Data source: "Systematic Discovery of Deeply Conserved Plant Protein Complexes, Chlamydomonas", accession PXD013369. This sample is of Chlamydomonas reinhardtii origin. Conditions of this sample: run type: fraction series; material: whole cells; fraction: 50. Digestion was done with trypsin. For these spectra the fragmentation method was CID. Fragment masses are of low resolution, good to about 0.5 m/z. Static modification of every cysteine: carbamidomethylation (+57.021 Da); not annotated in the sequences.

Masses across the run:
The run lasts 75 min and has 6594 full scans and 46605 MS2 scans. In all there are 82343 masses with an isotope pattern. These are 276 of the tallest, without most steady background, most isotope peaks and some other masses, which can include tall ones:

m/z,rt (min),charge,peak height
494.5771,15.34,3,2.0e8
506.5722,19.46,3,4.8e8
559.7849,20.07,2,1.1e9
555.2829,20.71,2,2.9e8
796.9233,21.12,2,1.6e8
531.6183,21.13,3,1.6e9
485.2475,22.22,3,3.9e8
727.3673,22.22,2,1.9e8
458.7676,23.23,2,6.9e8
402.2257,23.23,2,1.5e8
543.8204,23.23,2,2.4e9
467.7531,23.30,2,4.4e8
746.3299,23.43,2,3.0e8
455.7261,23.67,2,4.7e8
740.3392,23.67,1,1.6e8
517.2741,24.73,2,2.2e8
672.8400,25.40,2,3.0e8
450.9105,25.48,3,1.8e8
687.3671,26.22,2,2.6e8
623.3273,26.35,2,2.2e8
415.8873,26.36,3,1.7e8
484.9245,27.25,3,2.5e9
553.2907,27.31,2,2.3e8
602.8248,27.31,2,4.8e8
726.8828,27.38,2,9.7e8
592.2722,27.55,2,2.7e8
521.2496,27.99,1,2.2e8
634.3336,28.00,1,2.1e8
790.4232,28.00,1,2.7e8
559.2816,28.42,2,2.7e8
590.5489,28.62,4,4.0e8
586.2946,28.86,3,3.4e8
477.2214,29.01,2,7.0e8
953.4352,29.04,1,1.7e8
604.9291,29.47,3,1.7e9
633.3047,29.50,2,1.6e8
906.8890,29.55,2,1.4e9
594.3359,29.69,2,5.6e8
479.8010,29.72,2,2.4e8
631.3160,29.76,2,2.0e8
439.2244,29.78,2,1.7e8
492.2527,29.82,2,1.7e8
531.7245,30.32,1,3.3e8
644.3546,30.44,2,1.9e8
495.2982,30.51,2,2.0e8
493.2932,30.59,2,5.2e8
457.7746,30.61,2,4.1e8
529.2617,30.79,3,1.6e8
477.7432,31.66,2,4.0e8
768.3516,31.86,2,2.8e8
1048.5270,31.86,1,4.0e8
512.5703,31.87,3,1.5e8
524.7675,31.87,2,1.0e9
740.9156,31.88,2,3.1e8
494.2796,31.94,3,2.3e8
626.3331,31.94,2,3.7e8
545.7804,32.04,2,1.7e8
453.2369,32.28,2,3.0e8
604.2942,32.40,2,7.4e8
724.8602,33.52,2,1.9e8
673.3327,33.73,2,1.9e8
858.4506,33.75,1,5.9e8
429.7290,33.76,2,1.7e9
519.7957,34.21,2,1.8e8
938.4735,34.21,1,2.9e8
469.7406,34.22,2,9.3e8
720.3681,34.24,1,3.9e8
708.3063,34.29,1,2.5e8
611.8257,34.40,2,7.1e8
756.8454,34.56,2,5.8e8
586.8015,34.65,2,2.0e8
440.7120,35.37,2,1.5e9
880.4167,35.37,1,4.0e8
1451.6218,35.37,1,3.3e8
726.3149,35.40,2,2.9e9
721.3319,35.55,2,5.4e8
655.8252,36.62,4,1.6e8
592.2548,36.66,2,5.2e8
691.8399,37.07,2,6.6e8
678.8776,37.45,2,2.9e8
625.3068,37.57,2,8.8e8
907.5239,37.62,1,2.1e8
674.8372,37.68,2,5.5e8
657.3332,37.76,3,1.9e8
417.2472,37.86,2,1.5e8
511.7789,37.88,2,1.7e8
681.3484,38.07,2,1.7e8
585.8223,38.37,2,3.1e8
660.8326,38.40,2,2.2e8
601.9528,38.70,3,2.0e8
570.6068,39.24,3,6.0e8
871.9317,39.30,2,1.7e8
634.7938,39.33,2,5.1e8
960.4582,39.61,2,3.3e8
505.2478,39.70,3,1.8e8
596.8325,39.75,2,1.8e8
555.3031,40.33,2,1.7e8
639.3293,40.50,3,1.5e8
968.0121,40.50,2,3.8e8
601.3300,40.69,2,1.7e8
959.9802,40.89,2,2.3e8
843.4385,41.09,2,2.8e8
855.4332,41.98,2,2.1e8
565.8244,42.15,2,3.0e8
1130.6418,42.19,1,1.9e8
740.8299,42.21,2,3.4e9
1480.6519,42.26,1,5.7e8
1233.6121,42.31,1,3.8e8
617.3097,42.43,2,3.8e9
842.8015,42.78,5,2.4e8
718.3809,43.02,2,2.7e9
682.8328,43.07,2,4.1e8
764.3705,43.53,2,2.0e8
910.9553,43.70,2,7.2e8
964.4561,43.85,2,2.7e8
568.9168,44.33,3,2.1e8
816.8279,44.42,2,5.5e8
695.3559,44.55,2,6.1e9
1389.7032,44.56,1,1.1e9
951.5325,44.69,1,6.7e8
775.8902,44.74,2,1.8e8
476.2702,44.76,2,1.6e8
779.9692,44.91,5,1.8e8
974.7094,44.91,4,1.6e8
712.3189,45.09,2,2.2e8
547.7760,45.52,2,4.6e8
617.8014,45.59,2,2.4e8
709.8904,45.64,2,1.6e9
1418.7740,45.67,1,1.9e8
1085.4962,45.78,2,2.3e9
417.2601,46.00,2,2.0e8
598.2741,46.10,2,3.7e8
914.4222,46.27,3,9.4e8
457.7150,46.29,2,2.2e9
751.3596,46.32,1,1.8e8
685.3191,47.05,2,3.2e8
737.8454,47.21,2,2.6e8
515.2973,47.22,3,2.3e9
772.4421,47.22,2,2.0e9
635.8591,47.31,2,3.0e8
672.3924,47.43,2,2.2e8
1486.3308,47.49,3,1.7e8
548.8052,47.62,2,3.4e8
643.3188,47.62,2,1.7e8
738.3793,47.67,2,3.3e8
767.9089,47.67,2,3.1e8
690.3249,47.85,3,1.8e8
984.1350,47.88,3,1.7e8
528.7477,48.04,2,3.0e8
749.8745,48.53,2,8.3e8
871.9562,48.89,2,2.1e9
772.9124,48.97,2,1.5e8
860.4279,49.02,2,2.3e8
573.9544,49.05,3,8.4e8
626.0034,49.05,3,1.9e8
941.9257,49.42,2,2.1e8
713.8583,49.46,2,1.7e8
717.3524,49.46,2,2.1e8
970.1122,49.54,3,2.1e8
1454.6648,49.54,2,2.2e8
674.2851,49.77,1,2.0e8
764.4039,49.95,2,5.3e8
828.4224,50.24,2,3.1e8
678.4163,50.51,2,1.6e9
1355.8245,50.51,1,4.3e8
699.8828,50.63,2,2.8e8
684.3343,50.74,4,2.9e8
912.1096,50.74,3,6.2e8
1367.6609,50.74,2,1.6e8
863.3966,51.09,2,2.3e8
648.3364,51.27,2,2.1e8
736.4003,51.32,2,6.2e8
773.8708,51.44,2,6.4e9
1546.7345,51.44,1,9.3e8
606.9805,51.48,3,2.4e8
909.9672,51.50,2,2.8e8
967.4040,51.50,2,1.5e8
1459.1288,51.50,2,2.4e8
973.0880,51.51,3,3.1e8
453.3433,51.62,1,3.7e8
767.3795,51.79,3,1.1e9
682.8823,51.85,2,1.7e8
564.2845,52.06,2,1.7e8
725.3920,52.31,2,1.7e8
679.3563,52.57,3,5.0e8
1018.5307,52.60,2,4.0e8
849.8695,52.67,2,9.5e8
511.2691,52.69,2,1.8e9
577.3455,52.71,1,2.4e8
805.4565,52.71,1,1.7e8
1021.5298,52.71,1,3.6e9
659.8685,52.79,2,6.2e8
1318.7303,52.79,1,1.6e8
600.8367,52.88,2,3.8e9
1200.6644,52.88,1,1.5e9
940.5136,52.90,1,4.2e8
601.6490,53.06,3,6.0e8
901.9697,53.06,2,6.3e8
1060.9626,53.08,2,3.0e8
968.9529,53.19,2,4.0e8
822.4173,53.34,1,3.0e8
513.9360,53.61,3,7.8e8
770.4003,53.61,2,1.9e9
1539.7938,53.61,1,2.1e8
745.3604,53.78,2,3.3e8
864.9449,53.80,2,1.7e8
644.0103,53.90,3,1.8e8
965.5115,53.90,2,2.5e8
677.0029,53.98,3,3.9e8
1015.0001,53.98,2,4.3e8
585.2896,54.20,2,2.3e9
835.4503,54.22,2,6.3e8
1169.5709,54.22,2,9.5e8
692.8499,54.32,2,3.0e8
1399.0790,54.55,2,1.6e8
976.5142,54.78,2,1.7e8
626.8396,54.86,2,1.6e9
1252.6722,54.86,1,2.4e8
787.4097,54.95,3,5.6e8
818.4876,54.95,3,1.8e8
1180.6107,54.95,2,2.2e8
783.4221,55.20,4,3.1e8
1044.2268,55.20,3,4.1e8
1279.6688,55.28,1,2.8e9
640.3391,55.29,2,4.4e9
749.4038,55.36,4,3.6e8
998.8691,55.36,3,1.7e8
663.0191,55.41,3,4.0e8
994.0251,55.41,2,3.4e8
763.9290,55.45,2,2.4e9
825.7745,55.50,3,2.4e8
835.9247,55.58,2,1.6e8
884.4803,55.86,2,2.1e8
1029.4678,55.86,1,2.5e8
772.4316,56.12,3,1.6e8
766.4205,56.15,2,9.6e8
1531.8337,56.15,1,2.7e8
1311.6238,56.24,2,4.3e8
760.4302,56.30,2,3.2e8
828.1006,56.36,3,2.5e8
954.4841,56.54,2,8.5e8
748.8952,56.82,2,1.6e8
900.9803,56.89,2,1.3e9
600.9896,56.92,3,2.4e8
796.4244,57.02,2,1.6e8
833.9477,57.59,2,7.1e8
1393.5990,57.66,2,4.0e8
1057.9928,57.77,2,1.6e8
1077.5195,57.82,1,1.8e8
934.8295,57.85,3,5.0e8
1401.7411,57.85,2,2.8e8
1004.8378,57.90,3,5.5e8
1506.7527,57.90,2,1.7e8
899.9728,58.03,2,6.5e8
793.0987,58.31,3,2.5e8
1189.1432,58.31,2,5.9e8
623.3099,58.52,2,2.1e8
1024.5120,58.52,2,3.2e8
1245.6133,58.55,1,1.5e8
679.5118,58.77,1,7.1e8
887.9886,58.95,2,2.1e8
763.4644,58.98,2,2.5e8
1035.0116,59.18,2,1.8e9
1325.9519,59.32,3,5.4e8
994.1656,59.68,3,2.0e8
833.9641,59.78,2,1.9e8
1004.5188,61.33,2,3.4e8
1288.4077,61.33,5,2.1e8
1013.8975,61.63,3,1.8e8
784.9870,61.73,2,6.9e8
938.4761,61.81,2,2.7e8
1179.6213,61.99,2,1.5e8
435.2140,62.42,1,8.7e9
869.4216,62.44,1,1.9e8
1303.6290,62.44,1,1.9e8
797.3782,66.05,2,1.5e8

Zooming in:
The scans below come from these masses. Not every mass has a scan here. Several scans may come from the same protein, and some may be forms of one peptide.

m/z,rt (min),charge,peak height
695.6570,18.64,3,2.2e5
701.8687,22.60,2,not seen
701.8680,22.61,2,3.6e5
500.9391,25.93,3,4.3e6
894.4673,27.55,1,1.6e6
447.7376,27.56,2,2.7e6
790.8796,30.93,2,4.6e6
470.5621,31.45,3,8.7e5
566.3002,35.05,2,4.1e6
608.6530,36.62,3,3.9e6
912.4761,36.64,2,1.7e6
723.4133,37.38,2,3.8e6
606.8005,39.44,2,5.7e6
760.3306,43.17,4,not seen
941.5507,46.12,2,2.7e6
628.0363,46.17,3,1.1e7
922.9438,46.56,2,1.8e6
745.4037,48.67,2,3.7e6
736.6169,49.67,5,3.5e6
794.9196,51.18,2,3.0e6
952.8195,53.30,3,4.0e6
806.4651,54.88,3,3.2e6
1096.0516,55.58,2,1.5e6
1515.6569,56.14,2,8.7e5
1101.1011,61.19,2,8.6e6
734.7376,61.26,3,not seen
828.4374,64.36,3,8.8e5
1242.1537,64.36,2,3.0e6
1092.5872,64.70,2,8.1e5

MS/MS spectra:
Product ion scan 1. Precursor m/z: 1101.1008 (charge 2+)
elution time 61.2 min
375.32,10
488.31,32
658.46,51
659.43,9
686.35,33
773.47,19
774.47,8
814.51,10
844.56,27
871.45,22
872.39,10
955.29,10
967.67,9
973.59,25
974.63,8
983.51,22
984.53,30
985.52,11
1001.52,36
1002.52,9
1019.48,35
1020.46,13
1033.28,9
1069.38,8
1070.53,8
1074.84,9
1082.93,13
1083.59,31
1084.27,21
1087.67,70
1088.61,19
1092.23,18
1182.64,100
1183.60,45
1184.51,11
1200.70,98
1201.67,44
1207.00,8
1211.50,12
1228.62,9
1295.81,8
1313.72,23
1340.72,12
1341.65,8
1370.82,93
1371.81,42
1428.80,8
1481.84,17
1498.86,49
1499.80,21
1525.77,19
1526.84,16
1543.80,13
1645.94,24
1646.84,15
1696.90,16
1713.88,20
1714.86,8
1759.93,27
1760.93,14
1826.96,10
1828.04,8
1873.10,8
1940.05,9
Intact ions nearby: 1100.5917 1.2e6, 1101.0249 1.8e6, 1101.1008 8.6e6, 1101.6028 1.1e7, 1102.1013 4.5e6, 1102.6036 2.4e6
Ranking:
#1 QSLLNFQGILNEADGIIISR 0.99
Protein: Pyruvate kinase (CHLRE_06g280950v5, A0A2K3DPM5)
Assigned peaks:
y3 375.32
y4 488.31
y6 658.46
y6+i 659.43
b6-17 686.35
y7 773.47
y7+i 774.47
b7-17 or y15-18^2 814.51
y8 844.56
b8-17 871.45
b8-17+i 872.39
y9 973.59
y9+i 974.63
b9-18 983.51
b9-17 984.53
b9-17+i 985.52
b9 1001.52
b9+i 1002.52
y10-17 1070.53
y10 1087.67
y10+i 1088.61
precursor-18^2 1092.23
y11 1200.70
y11+i 1201.67
b11 1228.62
y12-18 1295.81
y12 1313.72
b12-17 1340.72
b12-17+i 1341.65
y13 1370.82
y13+i 1371.81
b13 1428.80
y14-17 1481.84
y14 1498.86
y14+i 1499.80
b14-18 1525.77
b14-18+i 1526.84
b14 1543.80
y15 1645.94
y15+i 1646.84
b16-17 1696.90
b16 1713.88
b16+i 1714.86
y16 1759.93
y16+i 1760.93
b17 1826.96
b17+i 1828.04
y17 1873.10
b18 1940.05

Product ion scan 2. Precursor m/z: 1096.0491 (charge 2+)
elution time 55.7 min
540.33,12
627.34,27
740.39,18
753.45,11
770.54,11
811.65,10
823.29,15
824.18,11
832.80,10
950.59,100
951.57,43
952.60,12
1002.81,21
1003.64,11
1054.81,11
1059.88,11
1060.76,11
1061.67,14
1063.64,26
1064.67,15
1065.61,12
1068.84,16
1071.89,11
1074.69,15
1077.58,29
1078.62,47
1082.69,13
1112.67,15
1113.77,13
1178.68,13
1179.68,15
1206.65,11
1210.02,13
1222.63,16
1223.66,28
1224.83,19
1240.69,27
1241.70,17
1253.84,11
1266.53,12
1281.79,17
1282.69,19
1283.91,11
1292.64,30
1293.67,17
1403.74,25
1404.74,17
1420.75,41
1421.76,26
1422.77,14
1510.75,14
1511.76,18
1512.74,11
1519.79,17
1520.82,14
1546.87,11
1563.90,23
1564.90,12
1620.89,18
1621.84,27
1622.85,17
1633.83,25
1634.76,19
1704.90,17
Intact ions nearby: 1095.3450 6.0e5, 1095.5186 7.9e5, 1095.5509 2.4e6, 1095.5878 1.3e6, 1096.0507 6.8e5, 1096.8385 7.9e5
Ranking:
#1 SVEGLANVQNDLPLLSDYDK via the M+1 peak 0.99
Protein: Pyruvate kinase (CHLRE_06g280950v5, A0A2K3DPM5)
Assigned peaks:
y4 540.33
y5 627.34
y6 740.39
b8-17 753.45
b8 770.54
y8 950.59
y8+i 951.57
y18^2 1002.81
y9 1063.64
y9+i 1064.67
y10 1178.68
b12-18 1222.63
b12-17 1223.66
b12-17+i 1224.83
b12 1240.69
b12+i 1241.70
y11 1292.64
y11+i 1293.67
y12-17 1403.74
y12-17+i 1404.74
y12 1420.75
y12+i 1421.76
y13 1519.79
y13+i 1520.82
b15-17 1546.87
b15 1563.90
b15+i 1564.90
y14 1633.83
y14+i 1634.76
y15 1704.90

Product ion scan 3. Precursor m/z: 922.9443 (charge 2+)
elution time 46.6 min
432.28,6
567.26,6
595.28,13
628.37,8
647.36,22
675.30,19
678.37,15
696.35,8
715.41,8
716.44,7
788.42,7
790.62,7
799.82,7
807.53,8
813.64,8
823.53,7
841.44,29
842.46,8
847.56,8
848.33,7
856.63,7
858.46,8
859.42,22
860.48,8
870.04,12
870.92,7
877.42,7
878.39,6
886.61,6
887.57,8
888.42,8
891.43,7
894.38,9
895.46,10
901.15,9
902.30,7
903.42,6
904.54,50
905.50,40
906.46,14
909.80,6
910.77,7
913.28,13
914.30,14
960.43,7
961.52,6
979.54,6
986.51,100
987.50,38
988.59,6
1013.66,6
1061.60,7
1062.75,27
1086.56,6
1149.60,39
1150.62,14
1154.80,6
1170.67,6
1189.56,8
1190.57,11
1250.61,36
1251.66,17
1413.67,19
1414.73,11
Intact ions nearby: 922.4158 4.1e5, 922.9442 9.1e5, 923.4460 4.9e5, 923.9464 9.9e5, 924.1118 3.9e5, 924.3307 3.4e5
Ranking:
#1 FVGGAYTYPTLGAEAGDR 0.90
Protein: Amine oxidase domain-containing protein (CHLRE_09g389250v5, A0A2K3DDL8)
Assigned peaks:
b5 432.28
a6 567.26
b6 595.28
y7 675.30
b7-18 678.37
b7 696.35
y8 788.42
y16^2 799.82
b8-18 841.44
b8-18+i 842.46
b8 859.42
b8+i 860.48
y10 986.51
y10+i 987.50
y11 1149.60
y11+i 1150.62
b11 1170.67
y12 1250.61
y12+i 1251.66
y13 1413.67
y13+i 1414.73

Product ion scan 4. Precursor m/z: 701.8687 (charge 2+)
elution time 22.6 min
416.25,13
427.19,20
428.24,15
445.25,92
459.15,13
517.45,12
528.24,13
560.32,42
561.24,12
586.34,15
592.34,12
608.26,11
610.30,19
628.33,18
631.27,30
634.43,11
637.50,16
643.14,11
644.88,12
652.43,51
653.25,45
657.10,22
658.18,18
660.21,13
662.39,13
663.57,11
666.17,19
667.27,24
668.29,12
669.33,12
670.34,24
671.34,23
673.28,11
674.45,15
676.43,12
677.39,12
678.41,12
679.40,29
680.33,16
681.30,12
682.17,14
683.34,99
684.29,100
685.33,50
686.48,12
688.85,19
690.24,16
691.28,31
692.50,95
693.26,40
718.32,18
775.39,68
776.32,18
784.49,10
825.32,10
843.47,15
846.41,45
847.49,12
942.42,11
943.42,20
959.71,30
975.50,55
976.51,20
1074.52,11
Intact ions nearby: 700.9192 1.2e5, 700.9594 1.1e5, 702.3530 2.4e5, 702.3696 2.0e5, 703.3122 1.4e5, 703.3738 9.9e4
Ranking:
#1 IAGSVEAGSAGSVAAR 0.99
Protein: Guanylate cyclase domain-containing protein (CHLRE_02g146450v5, A0A2K3E3R2)
Assigned peaks:
y4 416.25
b5 428.24
y6 560.32
y6+i 561.24
b7-18 610.30
b7 628.33
y7 631.27
precursor-18^2 692.50
y8 718.32
y9 775.39
y9+i 776.32
b10 843.47
y10 846.41
y10+i 847.49
y11 975.50
y11+i 976.51
y12 1074.52

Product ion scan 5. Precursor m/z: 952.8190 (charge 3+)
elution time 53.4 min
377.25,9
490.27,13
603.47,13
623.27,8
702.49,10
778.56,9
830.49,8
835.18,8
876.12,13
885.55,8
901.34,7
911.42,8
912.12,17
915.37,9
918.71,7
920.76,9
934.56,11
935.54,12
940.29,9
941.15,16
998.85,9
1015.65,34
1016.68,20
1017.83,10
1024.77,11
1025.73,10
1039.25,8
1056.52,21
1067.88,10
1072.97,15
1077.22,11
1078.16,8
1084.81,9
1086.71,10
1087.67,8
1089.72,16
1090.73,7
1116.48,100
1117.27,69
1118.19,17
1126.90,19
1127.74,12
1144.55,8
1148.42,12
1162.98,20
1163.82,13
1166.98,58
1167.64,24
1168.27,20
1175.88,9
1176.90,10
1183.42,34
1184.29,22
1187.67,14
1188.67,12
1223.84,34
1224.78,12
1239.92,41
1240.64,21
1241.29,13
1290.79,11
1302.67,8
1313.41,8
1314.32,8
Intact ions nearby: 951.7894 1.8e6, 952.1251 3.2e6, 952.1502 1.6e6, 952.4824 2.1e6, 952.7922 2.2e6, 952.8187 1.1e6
Ranking:
#1 IGEDGWPIHEESFAVTAGQQVIITTR via the M+2 peak 0.90
Protein: Pyruvate kinase (CHLRE_06g280950v5, A0A2K3DPM5)
Assigned peaks:
y3 377.25
y4 490.27
y5 603.47
y6 702.49
y7 830.49
b16-18^2 876.12
b17-18^2 911.42
b17^2 920.76
y9 1015.65
y9+i 1016.68
b20^2 1077.22
y10 1086.71
y10+i 1087.67
b10-18 1116.48
b21^2 1126.90
b22^2 1183.42
y11 1187.67
y11+i 1188.67
b23^2 1239.92

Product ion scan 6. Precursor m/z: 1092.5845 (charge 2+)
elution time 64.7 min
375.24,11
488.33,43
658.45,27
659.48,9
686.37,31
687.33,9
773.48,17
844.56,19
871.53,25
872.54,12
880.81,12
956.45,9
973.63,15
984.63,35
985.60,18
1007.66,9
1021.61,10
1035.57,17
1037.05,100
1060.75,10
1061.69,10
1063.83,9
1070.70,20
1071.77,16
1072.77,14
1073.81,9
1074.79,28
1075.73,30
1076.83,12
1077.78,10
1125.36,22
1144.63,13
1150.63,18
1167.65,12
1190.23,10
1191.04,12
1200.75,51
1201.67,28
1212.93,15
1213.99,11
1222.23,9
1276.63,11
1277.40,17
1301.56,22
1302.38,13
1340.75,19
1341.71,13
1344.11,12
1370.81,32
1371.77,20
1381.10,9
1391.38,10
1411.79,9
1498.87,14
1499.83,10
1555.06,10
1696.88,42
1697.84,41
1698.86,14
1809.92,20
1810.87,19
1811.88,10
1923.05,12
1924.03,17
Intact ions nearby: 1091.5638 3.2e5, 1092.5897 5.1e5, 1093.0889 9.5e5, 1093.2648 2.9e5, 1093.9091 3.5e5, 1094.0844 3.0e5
Compared with scan 1, the neutral mass is about 17.03 Da lighter. Recurring here: that scan's y4, y6, y7, y8, y9, y11, y13 and y14. Moved by the same mass: that scan's b9 to 984.63, b13 to 1411.79, b16 to 1696.88, b17 to 1809.92, b18 to 1923.05.
Ranking:
#1 (pyro)-QSLLNFQGILNEADGIIISR 0.99
Protein: Pyruvate kinase (CHLRE_06g280950v5, A0A2K3DPM5)
Assigned peaks:
y3 375.24
y4 488.33
y6 658.45
y6+i 659.48
b6 686.37
b6+i 687.33
y7 773.48
y8 844.56
b8 871.53
b8+i 872.54
y9 973.63
b9 984.63
b9+i 985.60
y19^2 1037.05
y11 1200.75
y11+i 1201.67
b12 1340.75
b12+i 1341.71
y13 1370.81
y13+i 1371.77
b13 1411.79
y14 1498.87
y14+i 1499.83
b16 1696.88
b16+i 1697.84
b17 1809.92
b17+i 1810.87
b18 1923.05
b18+i 1924.03

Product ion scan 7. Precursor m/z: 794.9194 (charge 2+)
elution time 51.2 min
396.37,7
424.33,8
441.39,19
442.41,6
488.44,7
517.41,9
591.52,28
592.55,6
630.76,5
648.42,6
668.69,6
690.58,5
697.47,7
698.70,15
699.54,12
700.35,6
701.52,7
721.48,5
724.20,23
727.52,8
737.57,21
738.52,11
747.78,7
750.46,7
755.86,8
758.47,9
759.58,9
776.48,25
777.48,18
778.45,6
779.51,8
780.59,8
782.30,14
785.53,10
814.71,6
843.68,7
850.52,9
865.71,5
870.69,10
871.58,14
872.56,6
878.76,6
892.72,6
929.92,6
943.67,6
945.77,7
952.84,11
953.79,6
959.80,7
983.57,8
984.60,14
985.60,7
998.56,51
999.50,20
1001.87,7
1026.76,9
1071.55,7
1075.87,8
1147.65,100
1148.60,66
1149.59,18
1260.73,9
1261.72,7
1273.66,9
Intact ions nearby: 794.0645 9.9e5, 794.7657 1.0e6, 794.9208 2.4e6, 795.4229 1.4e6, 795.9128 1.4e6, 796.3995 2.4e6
Ranking:
#1 AGAQLPAEAYVWGVR via the M+1 peak 0.65
Protein: ADP-ribosylglycohydrolase (CHLRE_03g196950v5, A0A2K3DYP4), if the peptide is right
Assigned peaks:
b5-17 424.33
b5 441.39
b5+i 442.41
y4 517.41
y6 779.51
precursor-18^2 785.53
y7 850.52
b11 1071.55
y10 1147.65
y10+i 1148.60
y11 1260.73
y11+i 1261.72

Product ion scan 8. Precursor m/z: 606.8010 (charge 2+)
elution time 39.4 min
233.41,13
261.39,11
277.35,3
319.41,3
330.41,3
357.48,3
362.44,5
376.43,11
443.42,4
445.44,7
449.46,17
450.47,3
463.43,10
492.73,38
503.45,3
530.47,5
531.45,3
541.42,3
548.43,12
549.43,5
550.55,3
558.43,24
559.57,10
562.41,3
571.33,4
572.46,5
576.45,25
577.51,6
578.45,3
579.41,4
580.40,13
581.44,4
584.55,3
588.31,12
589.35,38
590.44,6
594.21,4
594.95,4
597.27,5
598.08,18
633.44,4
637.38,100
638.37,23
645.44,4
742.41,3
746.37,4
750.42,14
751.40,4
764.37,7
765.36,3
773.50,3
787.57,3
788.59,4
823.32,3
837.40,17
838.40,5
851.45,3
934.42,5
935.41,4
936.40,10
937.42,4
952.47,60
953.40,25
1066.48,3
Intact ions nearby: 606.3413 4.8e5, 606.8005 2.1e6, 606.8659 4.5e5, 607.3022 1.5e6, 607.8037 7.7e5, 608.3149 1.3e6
Ranking:
#1 FLDSIGMSNTK 0.99
Protein: Pyruvate kinase (CHLRE_06g280950v5, A0A2K3DPM5)
Assigned peaks:
a2 233.41
b2 261.39
y3 362.44
b3 376.43
b4-18 445.44
y4 449.46
y4+i 450.47
b4 463.43
a5 548.43
b5-18 558.43
b5-18+i 559.57
y5-18 562.41
b5 576.45
b5+i 577.51
y5 580.40
y5+i 581.44
precursor-18^2 598.08
b6 633.44
y6 637.38
y6+i 638.37
y7 750.42
y7+i 751.40
b7 764.37
b7+i 765.36
y8 837.40
y8+i 838.40
b8 851.45
y9 952.47
y9+i 953.40
b10 1066.48

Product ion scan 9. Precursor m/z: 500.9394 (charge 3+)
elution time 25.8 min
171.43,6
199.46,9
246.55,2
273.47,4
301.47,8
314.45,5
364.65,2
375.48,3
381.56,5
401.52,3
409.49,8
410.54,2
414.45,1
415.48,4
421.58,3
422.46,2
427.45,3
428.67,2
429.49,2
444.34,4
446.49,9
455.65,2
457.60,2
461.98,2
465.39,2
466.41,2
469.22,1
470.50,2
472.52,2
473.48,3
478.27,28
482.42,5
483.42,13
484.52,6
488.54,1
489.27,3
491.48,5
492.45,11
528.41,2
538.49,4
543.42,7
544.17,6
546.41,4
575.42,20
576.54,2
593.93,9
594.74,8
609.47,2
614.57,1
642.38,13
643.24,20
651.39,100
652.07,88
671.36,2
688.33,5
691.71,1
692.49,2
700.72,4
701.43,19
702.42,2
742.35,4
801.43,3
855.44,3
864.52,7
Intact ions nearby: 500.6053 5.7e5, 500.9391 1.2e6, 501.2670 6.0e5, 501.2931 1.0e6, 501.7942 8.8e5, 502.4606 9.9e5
Ranking:
#1 VVDTMINTPRPTR via the M+1 peak 0.99
Protein: Pyruvate kinase (CHLRE_06g280950v5, A0A2K3DPM5)
Assigned peaks:
y8^2 478.27
y9^2 543.42
b5 546.41
y10^2 593.93
y11-18^2 642.38
y11^2 651.39

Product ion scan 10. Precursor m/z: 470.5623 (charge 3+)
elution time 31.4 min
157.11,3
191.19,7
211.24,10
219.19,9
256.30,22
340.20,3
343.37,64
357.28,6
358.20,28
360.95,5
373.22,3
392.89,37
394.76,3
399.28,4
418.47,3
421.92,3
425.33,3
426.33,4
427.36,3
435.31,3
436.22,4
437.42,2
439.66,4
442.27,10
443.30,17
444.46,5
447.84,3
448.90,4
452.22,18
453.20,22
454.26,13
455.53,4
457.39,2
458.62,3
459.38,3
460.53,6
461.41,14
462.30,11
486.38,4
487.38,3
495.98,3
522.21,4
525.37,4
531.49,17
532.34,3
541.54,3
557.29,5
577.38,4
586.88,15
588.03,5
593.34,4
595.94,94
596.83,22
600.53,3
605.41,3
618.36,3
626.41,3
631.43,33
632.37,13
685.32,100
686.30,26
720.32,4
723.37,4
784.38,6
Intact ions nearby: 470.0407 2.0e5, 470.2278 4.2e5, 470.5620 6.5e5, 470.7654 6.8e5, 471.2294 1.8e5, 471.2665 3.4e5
Ranking:
#1 FAEAQAAYAAMHK via the M+1 peak 0.99
Protein: ADP-ribosylglycohydrolase (CHLRE_03g196950v5, A0A2K3DYP4)
Assigned peaks:
a2 191.19
b2 219.19
b9-18^2 453.20
y4 486.38
y10^2 531.49
y5 557.29
y11-18^2 586.88
y11^2 595.94
b6 618.36
y12^2 631.43
y6 720.32

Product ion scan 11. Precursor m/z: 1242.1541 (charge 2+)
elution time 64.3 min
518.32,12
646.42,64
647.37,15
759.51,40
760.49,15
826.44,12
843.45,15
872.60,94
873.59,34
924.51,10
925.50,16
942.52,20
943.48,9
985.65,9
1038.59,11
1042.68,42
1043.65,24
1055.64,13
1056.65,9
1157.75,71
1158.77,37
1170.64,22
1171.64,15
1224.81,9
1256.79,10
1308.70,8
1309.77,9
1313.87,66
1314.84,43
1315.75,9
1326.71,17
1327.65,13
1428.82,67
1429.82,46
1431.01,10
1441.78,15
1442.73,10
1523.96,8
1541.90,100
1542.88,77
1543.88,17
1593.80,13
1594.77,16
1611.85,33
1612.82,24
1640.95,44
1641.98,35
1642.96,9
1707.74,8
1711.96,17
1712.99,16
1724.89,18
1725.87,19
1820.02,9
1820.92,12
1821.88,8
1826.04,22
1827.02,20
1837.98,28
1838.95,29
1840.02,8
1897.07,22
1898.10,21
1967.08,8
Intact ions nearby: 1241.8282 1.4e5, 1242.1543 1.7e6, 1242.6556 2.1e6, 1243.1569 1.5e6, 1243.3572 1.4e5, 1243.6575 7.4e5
Ranking:
#1 AEATDVANAVLDGVDGILLGAETLR 0.99
Protein: Pyruvate kinase (CHLRE_06g280950v5, A0A2K3DPM5)
Assigned peaks:
y4 518.32
y6 646.42
y6+i 647.37
y7 759.51
y7+i 760.49
b9-17 826.44
b9 843.45
y8 872.60
y8+i 873.59
b10-18 924.51
b10-17 925.50
b10 942.52
b10+i 943.48
y9 985.65
b11-17 1038.59
y10 1042.68
y10+i 1043.65
b11 1055.64
b11+i 1056.65
y11 1157.75
y11+i 1158.77
b12 1170.64
b12+i 1171.64
y12 1256.79
b14-18 1308.70
b14-17 1309.77
y13 1313.87
y13+i 1314.84
b14 1326.71
b14+i 1327.65
y14 1428.82
y14+i 1429.82
b15 1441.78
b15+i 1442.73
y15-18 1523.96
y15 1541.90
y15+i 1542.88
b17-18 1593.80
b17-17 1594.77
b17 1611.85
b17+i 1612.82
y16 1640.95
y16+i 1641.98
y17 1711.96
y17+i 1712.99
b18 1724.89
b18+i 1725.87
b19-18 1820.02
b19-17 1820.92
b19-17+i 1821.88
y18 1826.04
y18+i 1827.02
b19 1837.98
b19+i 1838.95
y19 1897.07
y19+i 1898.10

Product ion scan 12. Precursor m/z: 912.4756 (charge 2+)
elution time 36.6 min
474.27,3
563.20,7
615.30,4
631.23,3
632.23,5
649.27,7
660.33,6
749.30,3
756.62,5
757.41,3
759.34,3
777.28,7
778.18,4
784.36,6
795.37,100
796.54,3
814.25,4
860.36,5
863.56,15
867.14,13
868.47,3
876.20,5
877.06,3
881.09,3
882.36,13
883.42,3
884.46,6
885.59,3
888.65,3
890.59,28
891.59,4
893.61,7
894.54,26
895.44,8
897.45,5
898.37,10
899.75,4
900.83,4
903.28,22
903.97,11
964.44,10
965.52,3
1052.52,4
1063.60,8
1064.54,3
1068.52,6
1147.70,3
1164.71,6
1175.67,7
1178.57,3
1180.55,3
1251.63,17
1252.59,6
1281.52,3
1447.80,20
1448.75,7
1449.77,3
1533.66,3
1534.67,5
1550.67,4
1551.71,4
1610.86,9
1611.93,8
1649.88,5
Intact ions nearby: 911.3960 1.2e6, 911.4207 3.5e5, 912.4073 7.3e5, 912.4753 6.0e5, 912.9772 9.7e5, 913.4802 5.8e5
Ranking:
#1 GRYPVSTVTTICNISR 0.99
Protein: Pyruvate kinase (CHLRE_06g280950v5, A0A2K3DPM5)
Assigned peaks:
b4 474.27
y5-18 631.23
y5 649.27
b6 660.33
b8 860.36
y7 863.56
precursor-18^2 903.28
y8 964.44
y8+i 965.52
y9 1063.60
y9+i 1064.54
y10 1164.71
b11 1175.67
y11 1251.63
y11+i 1252.59
y13 1447.80
y13+i 1448.75
b13 1449.77
y14 1610.86
y14+i 1611.93
b15 1649.88

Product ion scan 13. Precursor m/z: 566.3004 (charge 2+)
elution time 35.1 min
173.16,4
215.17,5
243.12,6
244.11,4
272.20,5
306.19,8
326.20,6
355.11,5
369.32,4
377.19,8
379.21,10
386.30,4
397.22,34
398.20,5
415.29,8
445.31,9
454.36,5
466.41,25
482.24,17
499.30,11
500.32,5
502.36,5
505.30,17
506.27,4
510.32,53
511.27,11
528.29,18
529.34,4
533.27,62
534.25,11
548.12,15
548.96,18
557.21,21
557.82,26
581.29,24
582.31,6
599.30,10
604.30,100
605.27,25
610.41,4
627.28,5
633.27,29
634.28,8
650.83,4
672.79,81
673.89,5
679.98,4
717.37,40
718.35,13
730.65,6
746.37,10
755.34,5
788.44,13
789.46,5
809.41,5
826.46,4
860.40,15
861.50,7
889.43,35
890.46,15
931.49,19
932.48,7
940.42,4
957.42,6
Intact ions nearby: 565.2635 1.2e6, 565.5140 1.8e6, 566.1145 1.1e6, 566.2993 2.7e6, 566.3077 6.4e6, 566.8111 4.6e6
Ranking:
#1 SLANLQQAMR 0.99
Protein: Pyruvate kinase (CHLRE_06g280950v5, A0A2K3DPM5)
Assigned peaks:
a2 173.16
b3 272.20
y2 306.19
b4-17 369.32
y3 377.19
b4 386.30
y8^2 466.41
b5-17 482.24
b5 499.30
y4 505.30
y4+i 506.27
precursor-18^2 557.21
a6 599.30
b6-17 610.41
b6 627.28
y5 633.27
y5+i 634.28
y6 746.37
b7 755.34
b8-17 809.41
b8 826.46
y7 860.40
y7+i 861.50
y8 931.49
y8+i 932.48
b9-17 940.42
b9 957.42

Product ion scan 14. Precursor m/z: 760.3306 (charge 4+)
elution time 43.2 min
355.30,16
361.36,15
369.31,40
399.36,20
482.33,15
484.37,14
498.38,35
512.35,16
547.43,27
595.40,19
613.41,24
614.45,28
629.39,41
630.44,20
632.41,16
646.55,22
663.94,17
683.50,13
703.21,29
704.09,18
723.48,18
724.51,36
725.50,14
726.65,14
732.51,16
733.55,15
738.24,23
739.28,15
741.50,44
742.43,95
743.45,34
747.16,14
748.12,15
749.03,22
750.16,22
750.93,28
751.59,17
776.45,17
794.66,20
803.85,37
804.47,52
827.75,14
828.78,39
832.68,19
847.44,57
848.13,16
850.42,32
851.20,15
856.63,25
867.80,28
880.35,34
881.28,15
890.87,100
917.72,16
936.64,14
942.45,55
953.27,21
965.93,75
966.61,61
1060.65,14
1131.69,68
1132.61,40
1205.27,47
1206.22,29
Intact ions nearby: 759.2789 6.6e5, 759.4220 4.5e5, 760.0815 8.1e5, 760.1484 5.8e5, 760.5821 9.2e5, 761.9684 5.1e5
Ranking:
#1 AAAGEASMSGVGHSGHPFTYGCEFMEPPR via the M+1 peak 0.80
Protein: ADP-ribosylglycohydrolase (CHLRE_03g196950v5, A0A2K3DYP4), if the peptide is right
Assigned peaks:
y3 369.31
y4 498.38
y5 629.39
y5+i 630.44
y6 or b9 776.45
b24^3 803.85
y22^3 827.75
b25^3 847.44
y23^3 856.63
y24^3 880.35
y26^3 942.45
y27^3 965.93
y20^2 or b23^2 1131.69
b24^2 1205.27

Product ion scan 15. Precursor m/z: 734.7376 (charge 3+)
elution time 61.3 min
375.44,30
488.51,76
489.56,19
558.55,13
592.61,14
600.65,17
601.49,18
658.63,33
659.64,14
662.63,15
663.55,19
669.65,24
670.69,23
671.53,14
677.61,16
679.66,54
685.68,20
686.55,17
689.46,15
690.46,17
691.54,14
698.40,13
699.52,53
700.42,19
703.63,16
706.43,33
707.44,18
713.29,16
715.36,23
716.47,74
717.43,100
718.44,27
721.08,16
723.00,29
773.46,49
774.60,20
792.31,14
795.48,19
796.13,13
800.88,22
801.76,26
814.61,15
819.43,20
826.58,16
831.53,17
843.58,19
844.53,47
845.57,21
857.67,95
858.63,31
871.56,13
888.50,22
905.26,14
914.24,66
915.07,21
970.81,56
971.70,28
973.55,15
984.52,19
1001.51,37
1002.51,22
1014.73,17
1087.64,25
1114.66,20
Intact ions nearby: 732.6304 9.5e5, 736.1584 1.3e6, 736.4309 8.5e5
Ranking:
#1 QSLLNFQGILNEADGIIISR via the M+1 peak 0.99
Protein: Pyruvate kinase (CHLRE_06g280950v5, A0A2K3DPM5)
Assigned peaks:
y3 375.44
y4 488.51
y4+i 489.56
y5 601.49
y6 658.63
y6+i 659.64
b12^2 679.66
y7 773.46
y7+i 774.60
b15^2 800.88
y8-18 826.58
b7 831.53
y8 844.53
y8+i 845.57
b16^2 857.67
b8-17 or y16-18^2 871.56
b8 888.50
b17^2 914.24
b18^2 970.81
y9 973.55
b9-17 or y18-18^2 984.52
b9 1001.51
b9+i 1002.51
y10 1087.64
b10 1114.66

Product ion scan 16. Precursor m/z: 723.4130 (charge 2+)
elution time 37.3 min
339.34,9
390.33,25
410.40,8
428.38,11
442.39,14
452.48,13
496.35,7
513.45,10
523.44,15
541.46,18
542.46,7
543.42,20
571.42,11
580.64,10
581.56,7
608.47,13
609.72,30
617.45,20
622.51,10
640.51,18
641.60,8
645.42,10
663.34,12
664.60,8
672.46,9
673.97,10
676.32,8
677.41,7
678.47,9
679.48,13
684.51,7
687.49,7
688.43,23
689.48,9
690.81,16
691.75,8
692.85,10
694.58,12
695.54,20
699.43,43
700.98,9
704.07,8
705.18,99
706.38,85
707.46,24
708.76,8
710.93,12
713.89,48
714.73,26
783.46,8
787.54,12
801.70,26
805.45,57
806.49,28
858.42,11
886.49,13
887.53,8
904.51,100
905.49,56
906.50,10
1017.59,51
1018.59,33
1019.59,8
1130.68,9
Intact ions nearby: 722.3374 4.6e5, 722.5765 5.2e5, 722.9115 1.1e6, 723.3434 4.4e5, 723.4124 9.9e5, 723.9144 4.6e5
Ranking:
#1 VGASLIVVYTHTGK via the M+1 peak 0.99
Protein: Pyruvate kinase (CHLRE_06g280950v5, A0A2K3DPM5)
Assigned peaks:
b5-18 410.40
b5 428.38
y4 442.39
a6 513.45
b6-18 523.44
b6 541.46
b6+i 542.46
y5 543.42
b7-18 622.51
b7 640.51
b7+i 641.60
y6-18 688.43
y6-18+i 689.48
precursor-18^2 713.89
y7 805.45
y7+i 806.49
y8-18 886.49
y8 904.51
y8+i 905.49
y9 1017.59
y9+i 1018.59
y10 1130.68

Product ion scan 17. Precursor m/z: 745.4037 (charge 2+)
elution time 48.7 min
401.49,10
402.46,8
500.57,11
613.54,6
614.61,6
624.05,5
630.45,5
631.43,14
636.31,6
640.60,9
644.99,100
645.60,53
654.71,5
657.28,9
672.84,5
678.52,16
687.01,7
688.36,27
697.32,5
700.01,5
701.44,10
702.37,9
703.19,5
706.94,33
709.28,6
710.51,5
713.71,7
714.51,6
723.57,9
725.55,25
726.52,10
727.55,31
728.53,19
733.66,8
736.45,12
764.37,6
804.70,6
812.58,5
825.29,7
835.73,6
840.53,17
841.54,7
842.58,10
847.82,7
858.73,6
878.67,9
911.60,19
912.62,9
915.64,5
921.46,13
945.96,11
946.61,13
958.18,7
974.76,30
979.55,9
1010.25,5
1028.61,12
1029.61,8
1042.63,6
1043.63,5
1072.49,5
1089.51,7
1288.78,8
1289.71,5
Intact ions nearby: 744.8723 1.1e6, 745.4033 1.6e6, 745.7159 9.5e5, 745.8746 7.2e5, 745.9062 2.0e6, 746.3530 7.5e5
Ranking:
#1 NSPYGEQTLVLLR 0.99
Protein: ADP-ribosylglycohydrolase (CHLRE_03g196950v5, A0A2K3DYP4)
Assigned peaks:
y3 401.49
y4 500.57
y5 613.54
b6-18 630.45
b6-17 631.43
y11^2 644.99
precursor-18^2 736.45
y7 842.58
y9 1028.61
y9+i 1029.61
b10-17 1072.49
b10 1089.51
y11 1288.78
y11+i 1289.71

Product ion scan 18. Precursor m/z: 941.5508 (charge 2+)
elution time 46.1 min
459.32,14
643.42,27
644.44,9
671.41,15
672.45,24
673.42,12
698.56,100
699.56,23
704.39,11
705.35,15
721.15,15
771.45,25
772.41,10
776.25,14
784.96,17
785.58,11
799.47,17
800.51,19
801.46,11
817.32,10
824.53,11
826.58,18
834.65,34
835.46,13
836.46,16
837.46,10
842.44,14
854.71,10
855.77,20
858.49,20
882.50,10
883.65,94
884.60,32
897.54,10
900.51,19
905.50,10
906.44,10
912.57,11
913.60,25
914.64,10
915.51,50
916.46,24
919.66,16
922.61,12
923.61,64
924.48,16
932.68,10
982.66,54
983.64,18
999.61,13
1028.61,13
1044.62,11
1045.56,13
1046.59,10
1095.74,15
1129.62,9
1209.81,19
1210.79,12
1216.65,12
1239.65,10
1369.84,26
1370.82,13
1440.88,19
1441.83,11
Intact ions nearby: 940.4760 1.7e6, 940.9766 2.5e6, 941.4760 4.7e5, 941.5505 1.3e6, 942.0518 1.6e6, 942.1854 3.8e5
Ranking:
#1 TLVQACNLVGKPVLLTR 0.99
Protein: Pyruvate kinase (CHLRE_06g280950v5, A0A2K3DPM5)
Assigned peaks:
b6 673.42
y6 698.56
y6+i 699.56
y13^2 721.15
y14^2 784.96
y7 826.58
y15^2 834.65
b8-18 882.50
y8 883.65
y8+i 884.60
b8 900.51
precursor-18^2 932.68
y9 982.66
y9+i 983.64
b9 999.61
a10 1028.61
y10 1095.74
y11 1209.81
y11+i 1210.79
y12 1369.84
y12+i 1370.82
y13 1440.88
y13+i 1441.83

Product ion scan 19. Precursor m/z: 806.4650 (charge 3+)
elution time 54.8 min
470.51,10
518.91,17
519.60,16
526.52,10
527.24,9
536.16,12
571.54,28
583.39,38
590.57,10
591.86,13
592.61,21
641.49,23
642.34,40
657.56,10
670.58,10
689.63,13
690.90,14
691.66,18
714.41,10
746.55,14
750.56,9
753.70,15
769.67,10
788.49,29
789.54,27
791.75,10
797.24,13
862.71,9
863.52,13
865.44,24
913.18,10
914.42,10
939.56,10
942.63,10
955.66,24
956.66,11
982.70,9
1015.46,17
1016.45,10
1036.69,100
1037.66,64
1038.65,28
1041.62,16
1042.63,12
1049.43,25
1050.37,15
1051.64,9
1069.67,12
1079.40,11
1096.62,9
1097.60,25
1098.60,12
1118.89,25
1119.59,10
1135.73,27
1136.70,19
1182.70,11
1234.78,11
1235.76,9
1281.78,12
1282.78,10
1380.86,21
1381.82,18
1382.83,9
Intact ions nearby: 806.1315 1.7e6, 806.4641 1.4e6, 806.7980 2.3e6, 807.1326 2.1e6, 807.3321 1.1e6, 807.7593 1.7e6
Ranking:
#1 YRPPMPILTLVVPHLVSDQLK via the M+1 peak 0.99
Protein: Pyruvate kinase (CHLRE_06g280950v5, A0A2K3DPM5)
Assigned peaks:
y8^2 470.51
y5 590.57
b11^2 641.49
y6 689.63
b12^2 690.90
y8 939.56
b18^2 1015.46
y9 1036.69
y9+i 1037.66
y19^2 1049.43
b9-18 1051.64
b9 1069.67
b19^2 1079.40
y10 or b20^2 1135.73
b10 1182.70
y11 1234.78
y11+i 1235.76
b11 1281.78
b11+i 1282.78
b12 1380.86
b12+i 1381.82

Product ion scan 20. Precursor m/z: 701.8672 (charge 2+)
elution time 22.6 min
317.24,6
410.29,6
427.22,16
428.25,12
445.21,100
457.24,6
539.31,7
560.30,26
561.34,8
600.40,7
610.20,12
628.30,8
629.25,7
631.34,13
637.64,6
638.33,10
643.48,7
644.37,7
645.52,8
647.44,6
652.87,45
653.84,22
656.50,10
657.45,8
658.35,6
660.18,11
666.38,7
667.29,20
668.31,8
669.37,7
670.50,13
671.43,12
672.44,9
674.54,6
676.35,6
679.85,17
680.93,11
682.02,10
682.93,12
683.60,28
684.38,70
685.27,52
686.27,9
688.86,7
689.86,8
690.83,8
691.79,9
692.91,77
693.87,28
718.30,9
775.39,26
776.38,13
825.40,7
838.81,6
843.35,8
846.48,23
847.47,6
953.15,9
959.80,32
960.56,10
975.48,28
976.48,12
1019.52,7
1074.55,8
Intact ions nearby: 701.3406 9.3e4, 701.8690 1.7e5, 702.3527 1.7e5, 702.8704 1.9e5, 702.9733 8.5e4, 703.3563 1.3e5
Same precursor as scan 4 and at about the same time. Shared peaks include that scan's b10, y6, y7, y8, y9, y10, y11 and y12.
Ranking:
#1 IAGSVEAGSAGSVAAR 0.99
Protein: Guanylate cyclase domain-containing protein (CHLRE_02g146450v5, A0A2K3E3R2)
Assigned peaks:
y3 317.24
b5-18 410.29
b5 428.25
b6-18 539.31
y6 560.30
y6+i 561.34
a7 600.40
b7 628.30
y7 631.34
y15^2 645.52
b8-18 667.29
b8-18+i 668.31
precursor-18^2 692.91
y8 718.30
y9 775.39
y9+i 776.38
b10-18 825.40
b10 843.35
y10 846.48
y10+i 847.47
y11 975.48
y11+i 976.48
y12 1074.55

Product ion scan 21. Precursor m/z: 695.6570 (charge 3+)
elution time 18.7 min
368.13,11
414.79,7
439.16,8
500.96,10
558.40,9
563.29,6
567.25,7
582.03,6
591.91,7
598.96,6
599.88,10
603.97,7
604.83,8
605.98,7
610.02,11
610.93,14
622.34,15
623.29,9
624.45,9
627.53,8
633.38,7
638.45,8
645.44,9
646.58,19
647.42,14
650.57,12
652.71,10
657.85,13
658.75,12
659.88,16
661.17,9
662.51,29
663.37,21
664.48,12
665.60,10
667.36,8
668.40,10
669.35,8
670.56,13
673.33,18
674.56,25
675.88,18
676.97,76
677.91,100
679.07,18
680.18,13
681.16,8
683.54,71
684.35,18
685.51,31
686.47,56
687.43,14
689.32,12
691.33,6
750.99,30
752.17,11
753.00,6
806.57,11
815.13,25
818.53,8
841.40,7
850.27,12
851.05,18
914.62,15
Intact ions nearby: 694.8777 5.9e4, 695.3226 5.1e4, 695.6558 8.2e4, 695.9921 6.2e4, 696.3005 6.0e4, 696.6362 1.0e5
Ranking:
#1 QQQAQEQQDATHGAGPSFR via the M+1 peak 0.99
Protein: Guanylate cyclase domain-containing protein (CHLRE_02g146450v5, A0A2K3E3R2)
Assigned peaks:
b3-17 368.13
y8^2 414.79
b4-17 439.16
y10^2 or y14^3 500.96
y11^2 558.40
y5 563.29
y12^2 622.34
y7-18 673.33
y13^2 686.47
y7 691.33
y14^2 750.99
y15^2 815.13
b7 841.40
y17^2 914.62

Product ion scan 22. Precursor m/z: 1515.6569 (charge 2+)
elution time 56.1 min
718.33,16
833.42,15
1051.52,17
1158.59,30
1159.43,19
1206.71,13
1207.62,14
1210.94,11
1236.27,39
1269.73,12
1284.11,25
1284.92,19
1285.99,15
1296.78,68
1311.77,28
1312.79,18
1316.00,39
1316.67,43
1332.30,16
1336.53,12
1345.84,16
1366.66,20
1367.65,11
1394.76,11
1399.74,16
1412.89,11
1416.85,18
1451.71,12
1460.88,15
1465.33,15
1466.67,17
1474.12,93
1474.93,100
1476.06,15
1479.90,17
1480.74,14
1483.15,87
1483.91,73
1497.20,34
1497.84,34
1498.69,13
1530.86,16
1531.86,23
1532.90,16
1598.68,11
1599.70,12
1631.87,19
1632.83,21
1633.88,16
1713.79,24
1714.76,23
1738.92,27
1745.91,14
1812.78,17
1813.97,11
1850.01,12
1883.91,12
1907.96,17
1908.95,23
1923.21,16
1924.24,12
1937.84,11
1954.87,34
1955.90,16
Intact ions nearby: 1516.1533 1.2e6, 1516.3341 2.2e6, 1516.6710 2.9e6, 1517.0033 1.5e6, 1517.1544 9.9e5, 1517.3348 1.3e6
Ranking:
#1 VVCTVGPSCQEVDTMCEMLDAGVVGCR via the M+1 peak 0.99
Protein: Pyruvate kinase (CHLRE_06g280950v5, A0A2K3DPM5)
Assigned peaks:
y7 718.33
y8 833.42
y11 1206.71
y21^2 1207.62
y22^2 1236.27
b12 1316.67
y12 1366.66
y12+i 1367.65
y13 1497.84
y13+i 1498.69
y14 1598.68
y14+i 1599.70
y15 1713.79
y15+i 1714.76
y16 1812.78
y16+i 1813.97

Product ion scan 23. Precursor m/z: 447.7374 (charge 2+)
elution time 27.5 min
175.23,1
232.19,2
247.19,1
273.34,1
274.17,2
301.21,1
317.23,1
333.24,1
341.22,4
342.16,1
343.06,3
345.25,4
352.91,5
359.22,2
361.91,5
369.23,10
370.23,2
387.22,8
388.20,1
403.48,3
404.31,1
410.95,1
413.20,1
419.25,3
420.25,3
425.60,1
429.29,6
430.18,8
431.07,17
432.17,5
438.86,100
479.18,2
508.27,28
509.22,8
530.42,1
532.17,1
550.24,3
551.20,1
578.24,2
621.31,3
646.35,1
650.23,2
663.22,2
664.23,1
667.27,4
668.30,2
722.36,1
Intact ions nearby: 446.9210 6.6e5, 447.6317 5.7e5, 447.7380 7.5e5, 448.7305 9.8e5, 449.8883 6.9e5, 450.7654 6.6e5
Ranking:
#1 GDTIYIGR 0.99
Protein: Pyruvate kinase (CHLRE_06g280950v5, A0A2K3DPM5)
Assigned peaks:
y2 232.19
y3 345.25
y6^2 361.91
b4-18 369.23
b4-18+i 370.23
b4 387.22
b4+i 388.20
y7^2 419.25
precursor-18^2 438.86
y4 508.27
y4+i 509.22
b5 550.24
b5+i 551.20
y5 621.31
b6 663.22
b6+i 664.23

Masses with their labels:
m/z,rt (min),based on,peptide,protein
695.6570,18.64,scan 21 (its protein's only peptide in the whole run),QQQAQEQQDATHGAGPSFR via the M+1 peak,Guanylate cyclase domain-containing protein (A0A2K3E3R2) (rests on one peptide)
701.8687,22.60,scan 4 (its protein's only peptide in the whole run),IAGSVEAGSAGSVAAR,Guanylate cyclase domain-containing protein (A0A2K3E3R2) (rests on one peptide)
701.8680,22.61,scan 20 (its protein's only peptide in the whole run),IAGSVEAGSAGSVAAR,Guanylate cyclase domain-containing protein (A0A2K3E3R2) (rests on one peptide)
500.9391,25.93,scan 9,VVDTMINTPRPTR via the M+1 peak,Pyruvate kinase (A0A2K3DPM5)
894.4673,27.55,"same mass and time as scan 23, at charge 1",GDTIYIGR,Pyruvate kinase (A0A2K3DPM5)
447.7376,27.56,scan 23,GDTIYIGR,Pyruvate kinase (A0A2K3DPM5)
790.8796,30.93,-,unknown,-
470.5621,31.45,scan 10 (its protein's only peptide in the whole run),FAEAQAAYAAMHK via the M+1 peak,ADP-ribosylglycohydrolase (A0A2K3DYP4) (rests on one peptide)
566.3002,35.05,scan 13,SLANLQQAMR,Pyruvate kinase (A0A2K3DPM5)
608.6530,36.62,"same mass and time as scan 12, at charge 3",GRYPVSTVTTICNISR,Pyruvate kinase (A0A2K3DPM5)
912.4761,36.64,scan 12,GRYPVSTVTTICNISR,Pyruvate kinase (A0A2K3DPM5)
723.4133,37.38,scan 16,VGASLIVVYTHTGK via the M+1 peak,Pyruvate kinase (A0A2K3DPM5)
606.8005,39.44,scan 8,FLDSIGMSNTK,Pyruvate kinase (A0A2K3DPM5)
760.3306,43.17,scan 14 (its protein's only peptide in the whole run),AAAGEASMSGVGHSGHPFTYGCEFMEPPR via the M+1 peak (uncertain),"ADP-ribosylglycohydrolase (A0A2K3DYP4), if the peptide is right (rests on one peptide)"
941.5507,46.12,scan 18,TLVQACNLVGKPVLLTR,Pyruvate kinase (A0A2K3DPM5)
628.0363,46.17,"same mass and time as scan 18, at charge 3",TLVQACNLVGKPVLLTR,Pyruvate kinase (A0A2K3DPM5)
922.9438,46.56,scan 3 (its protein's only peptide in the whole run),FVGGAYTYPTLGAEAGDR,Amine oxidase domain-containing protein (A0A2K3DDL8) (rests on one peptide)
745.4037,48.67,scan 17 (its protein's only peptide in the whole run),NSPYGEQTLVLLR,ADP-ribosylglycohydrolase (A0A2K3DYP4) (rests on one peptide)
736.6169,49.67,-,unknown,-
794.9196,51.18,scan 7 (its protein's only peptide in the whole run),AGAQLPAEAYVWGVR via the M+1 peak (uncertain),"ADP-ribosylglycohydrolase (A0A2K3DYP4), if the peptide is right (rests on one peptide)"
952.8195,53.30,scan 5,IGEDGWPIHEESFAVTAGQQVIITTR via the M+2 peak,Pyruvate kinase (A0A2K3DPM5)
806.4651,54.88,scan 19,YRPPMPILTLVVPHLVSDQLK via the M+1 peak,Pyruvate kinase (A0A2K3DPM5)
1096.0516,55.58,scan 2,SVEGLANVQNDLPLLSDYDK via the M+1 peak,Pyruvate kinase (A0A2K3DPM5)
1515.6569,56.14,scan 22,VVCTVGPSCQEVDTMCEMLDAGVVGCR via the M+1 peak,Pyruvate kinase (A0A2K3DPM5)
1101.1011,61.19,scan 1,QSLLNFQGILNEADGIIISR,Pyruvate kinase (A0A2K3DPM5)
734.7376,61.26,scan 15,QSLLNFQGILNEADGIIISR via the M+1 peak,Pyruvate kinase (A0A2K3DPM5)
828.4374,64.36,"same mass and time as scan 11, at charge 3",AEATDVANAVLDGVDGILLGAETLR,Pyruvate kinase (A0A2K3DPM5)
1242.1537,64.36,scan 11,AEATDVANAVLDGVDGILLGAETLR,Pyruvate kinase (A0A2K3DPM5)
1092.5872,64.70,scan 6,(pyro)-QSLLNFQGILNEADGIIISR,Pyruvate kinase (A0A2K3DPM5)

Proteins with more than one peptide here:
- Scans 1, 2, 5, 6, 8, 9, 11, 12, 13, 15, 16, 18, 19, 22 and 23: 13 peptides of Pyruvate kinase (CHLRE_06g280950v5, A0A2K3DPM5). These scans cover residues 30-56, 70-79, 104-129, 153-160, 205-224, 256-266, 275-294, 312-382, 536-549 and 557-577 of its 732 residues.
- Scans 4, 20 and 21: 2 peptides of Guanylate cyclase domain-containing protein (CHLRE_02g146450v5, A0A2K3E3R2). These scans cover residues 1549-1567 and 1779-1794 of its 2526 residues.
- Scans 10 and 17: 2 peptides of ADP-ribosylglycohydrolase (CHLRE_03g196950v5, A0A2K3DYP4). These scans cover residues 36-48 and 193-205 of its 510 residues. Scans 7 and 14 may belong here too.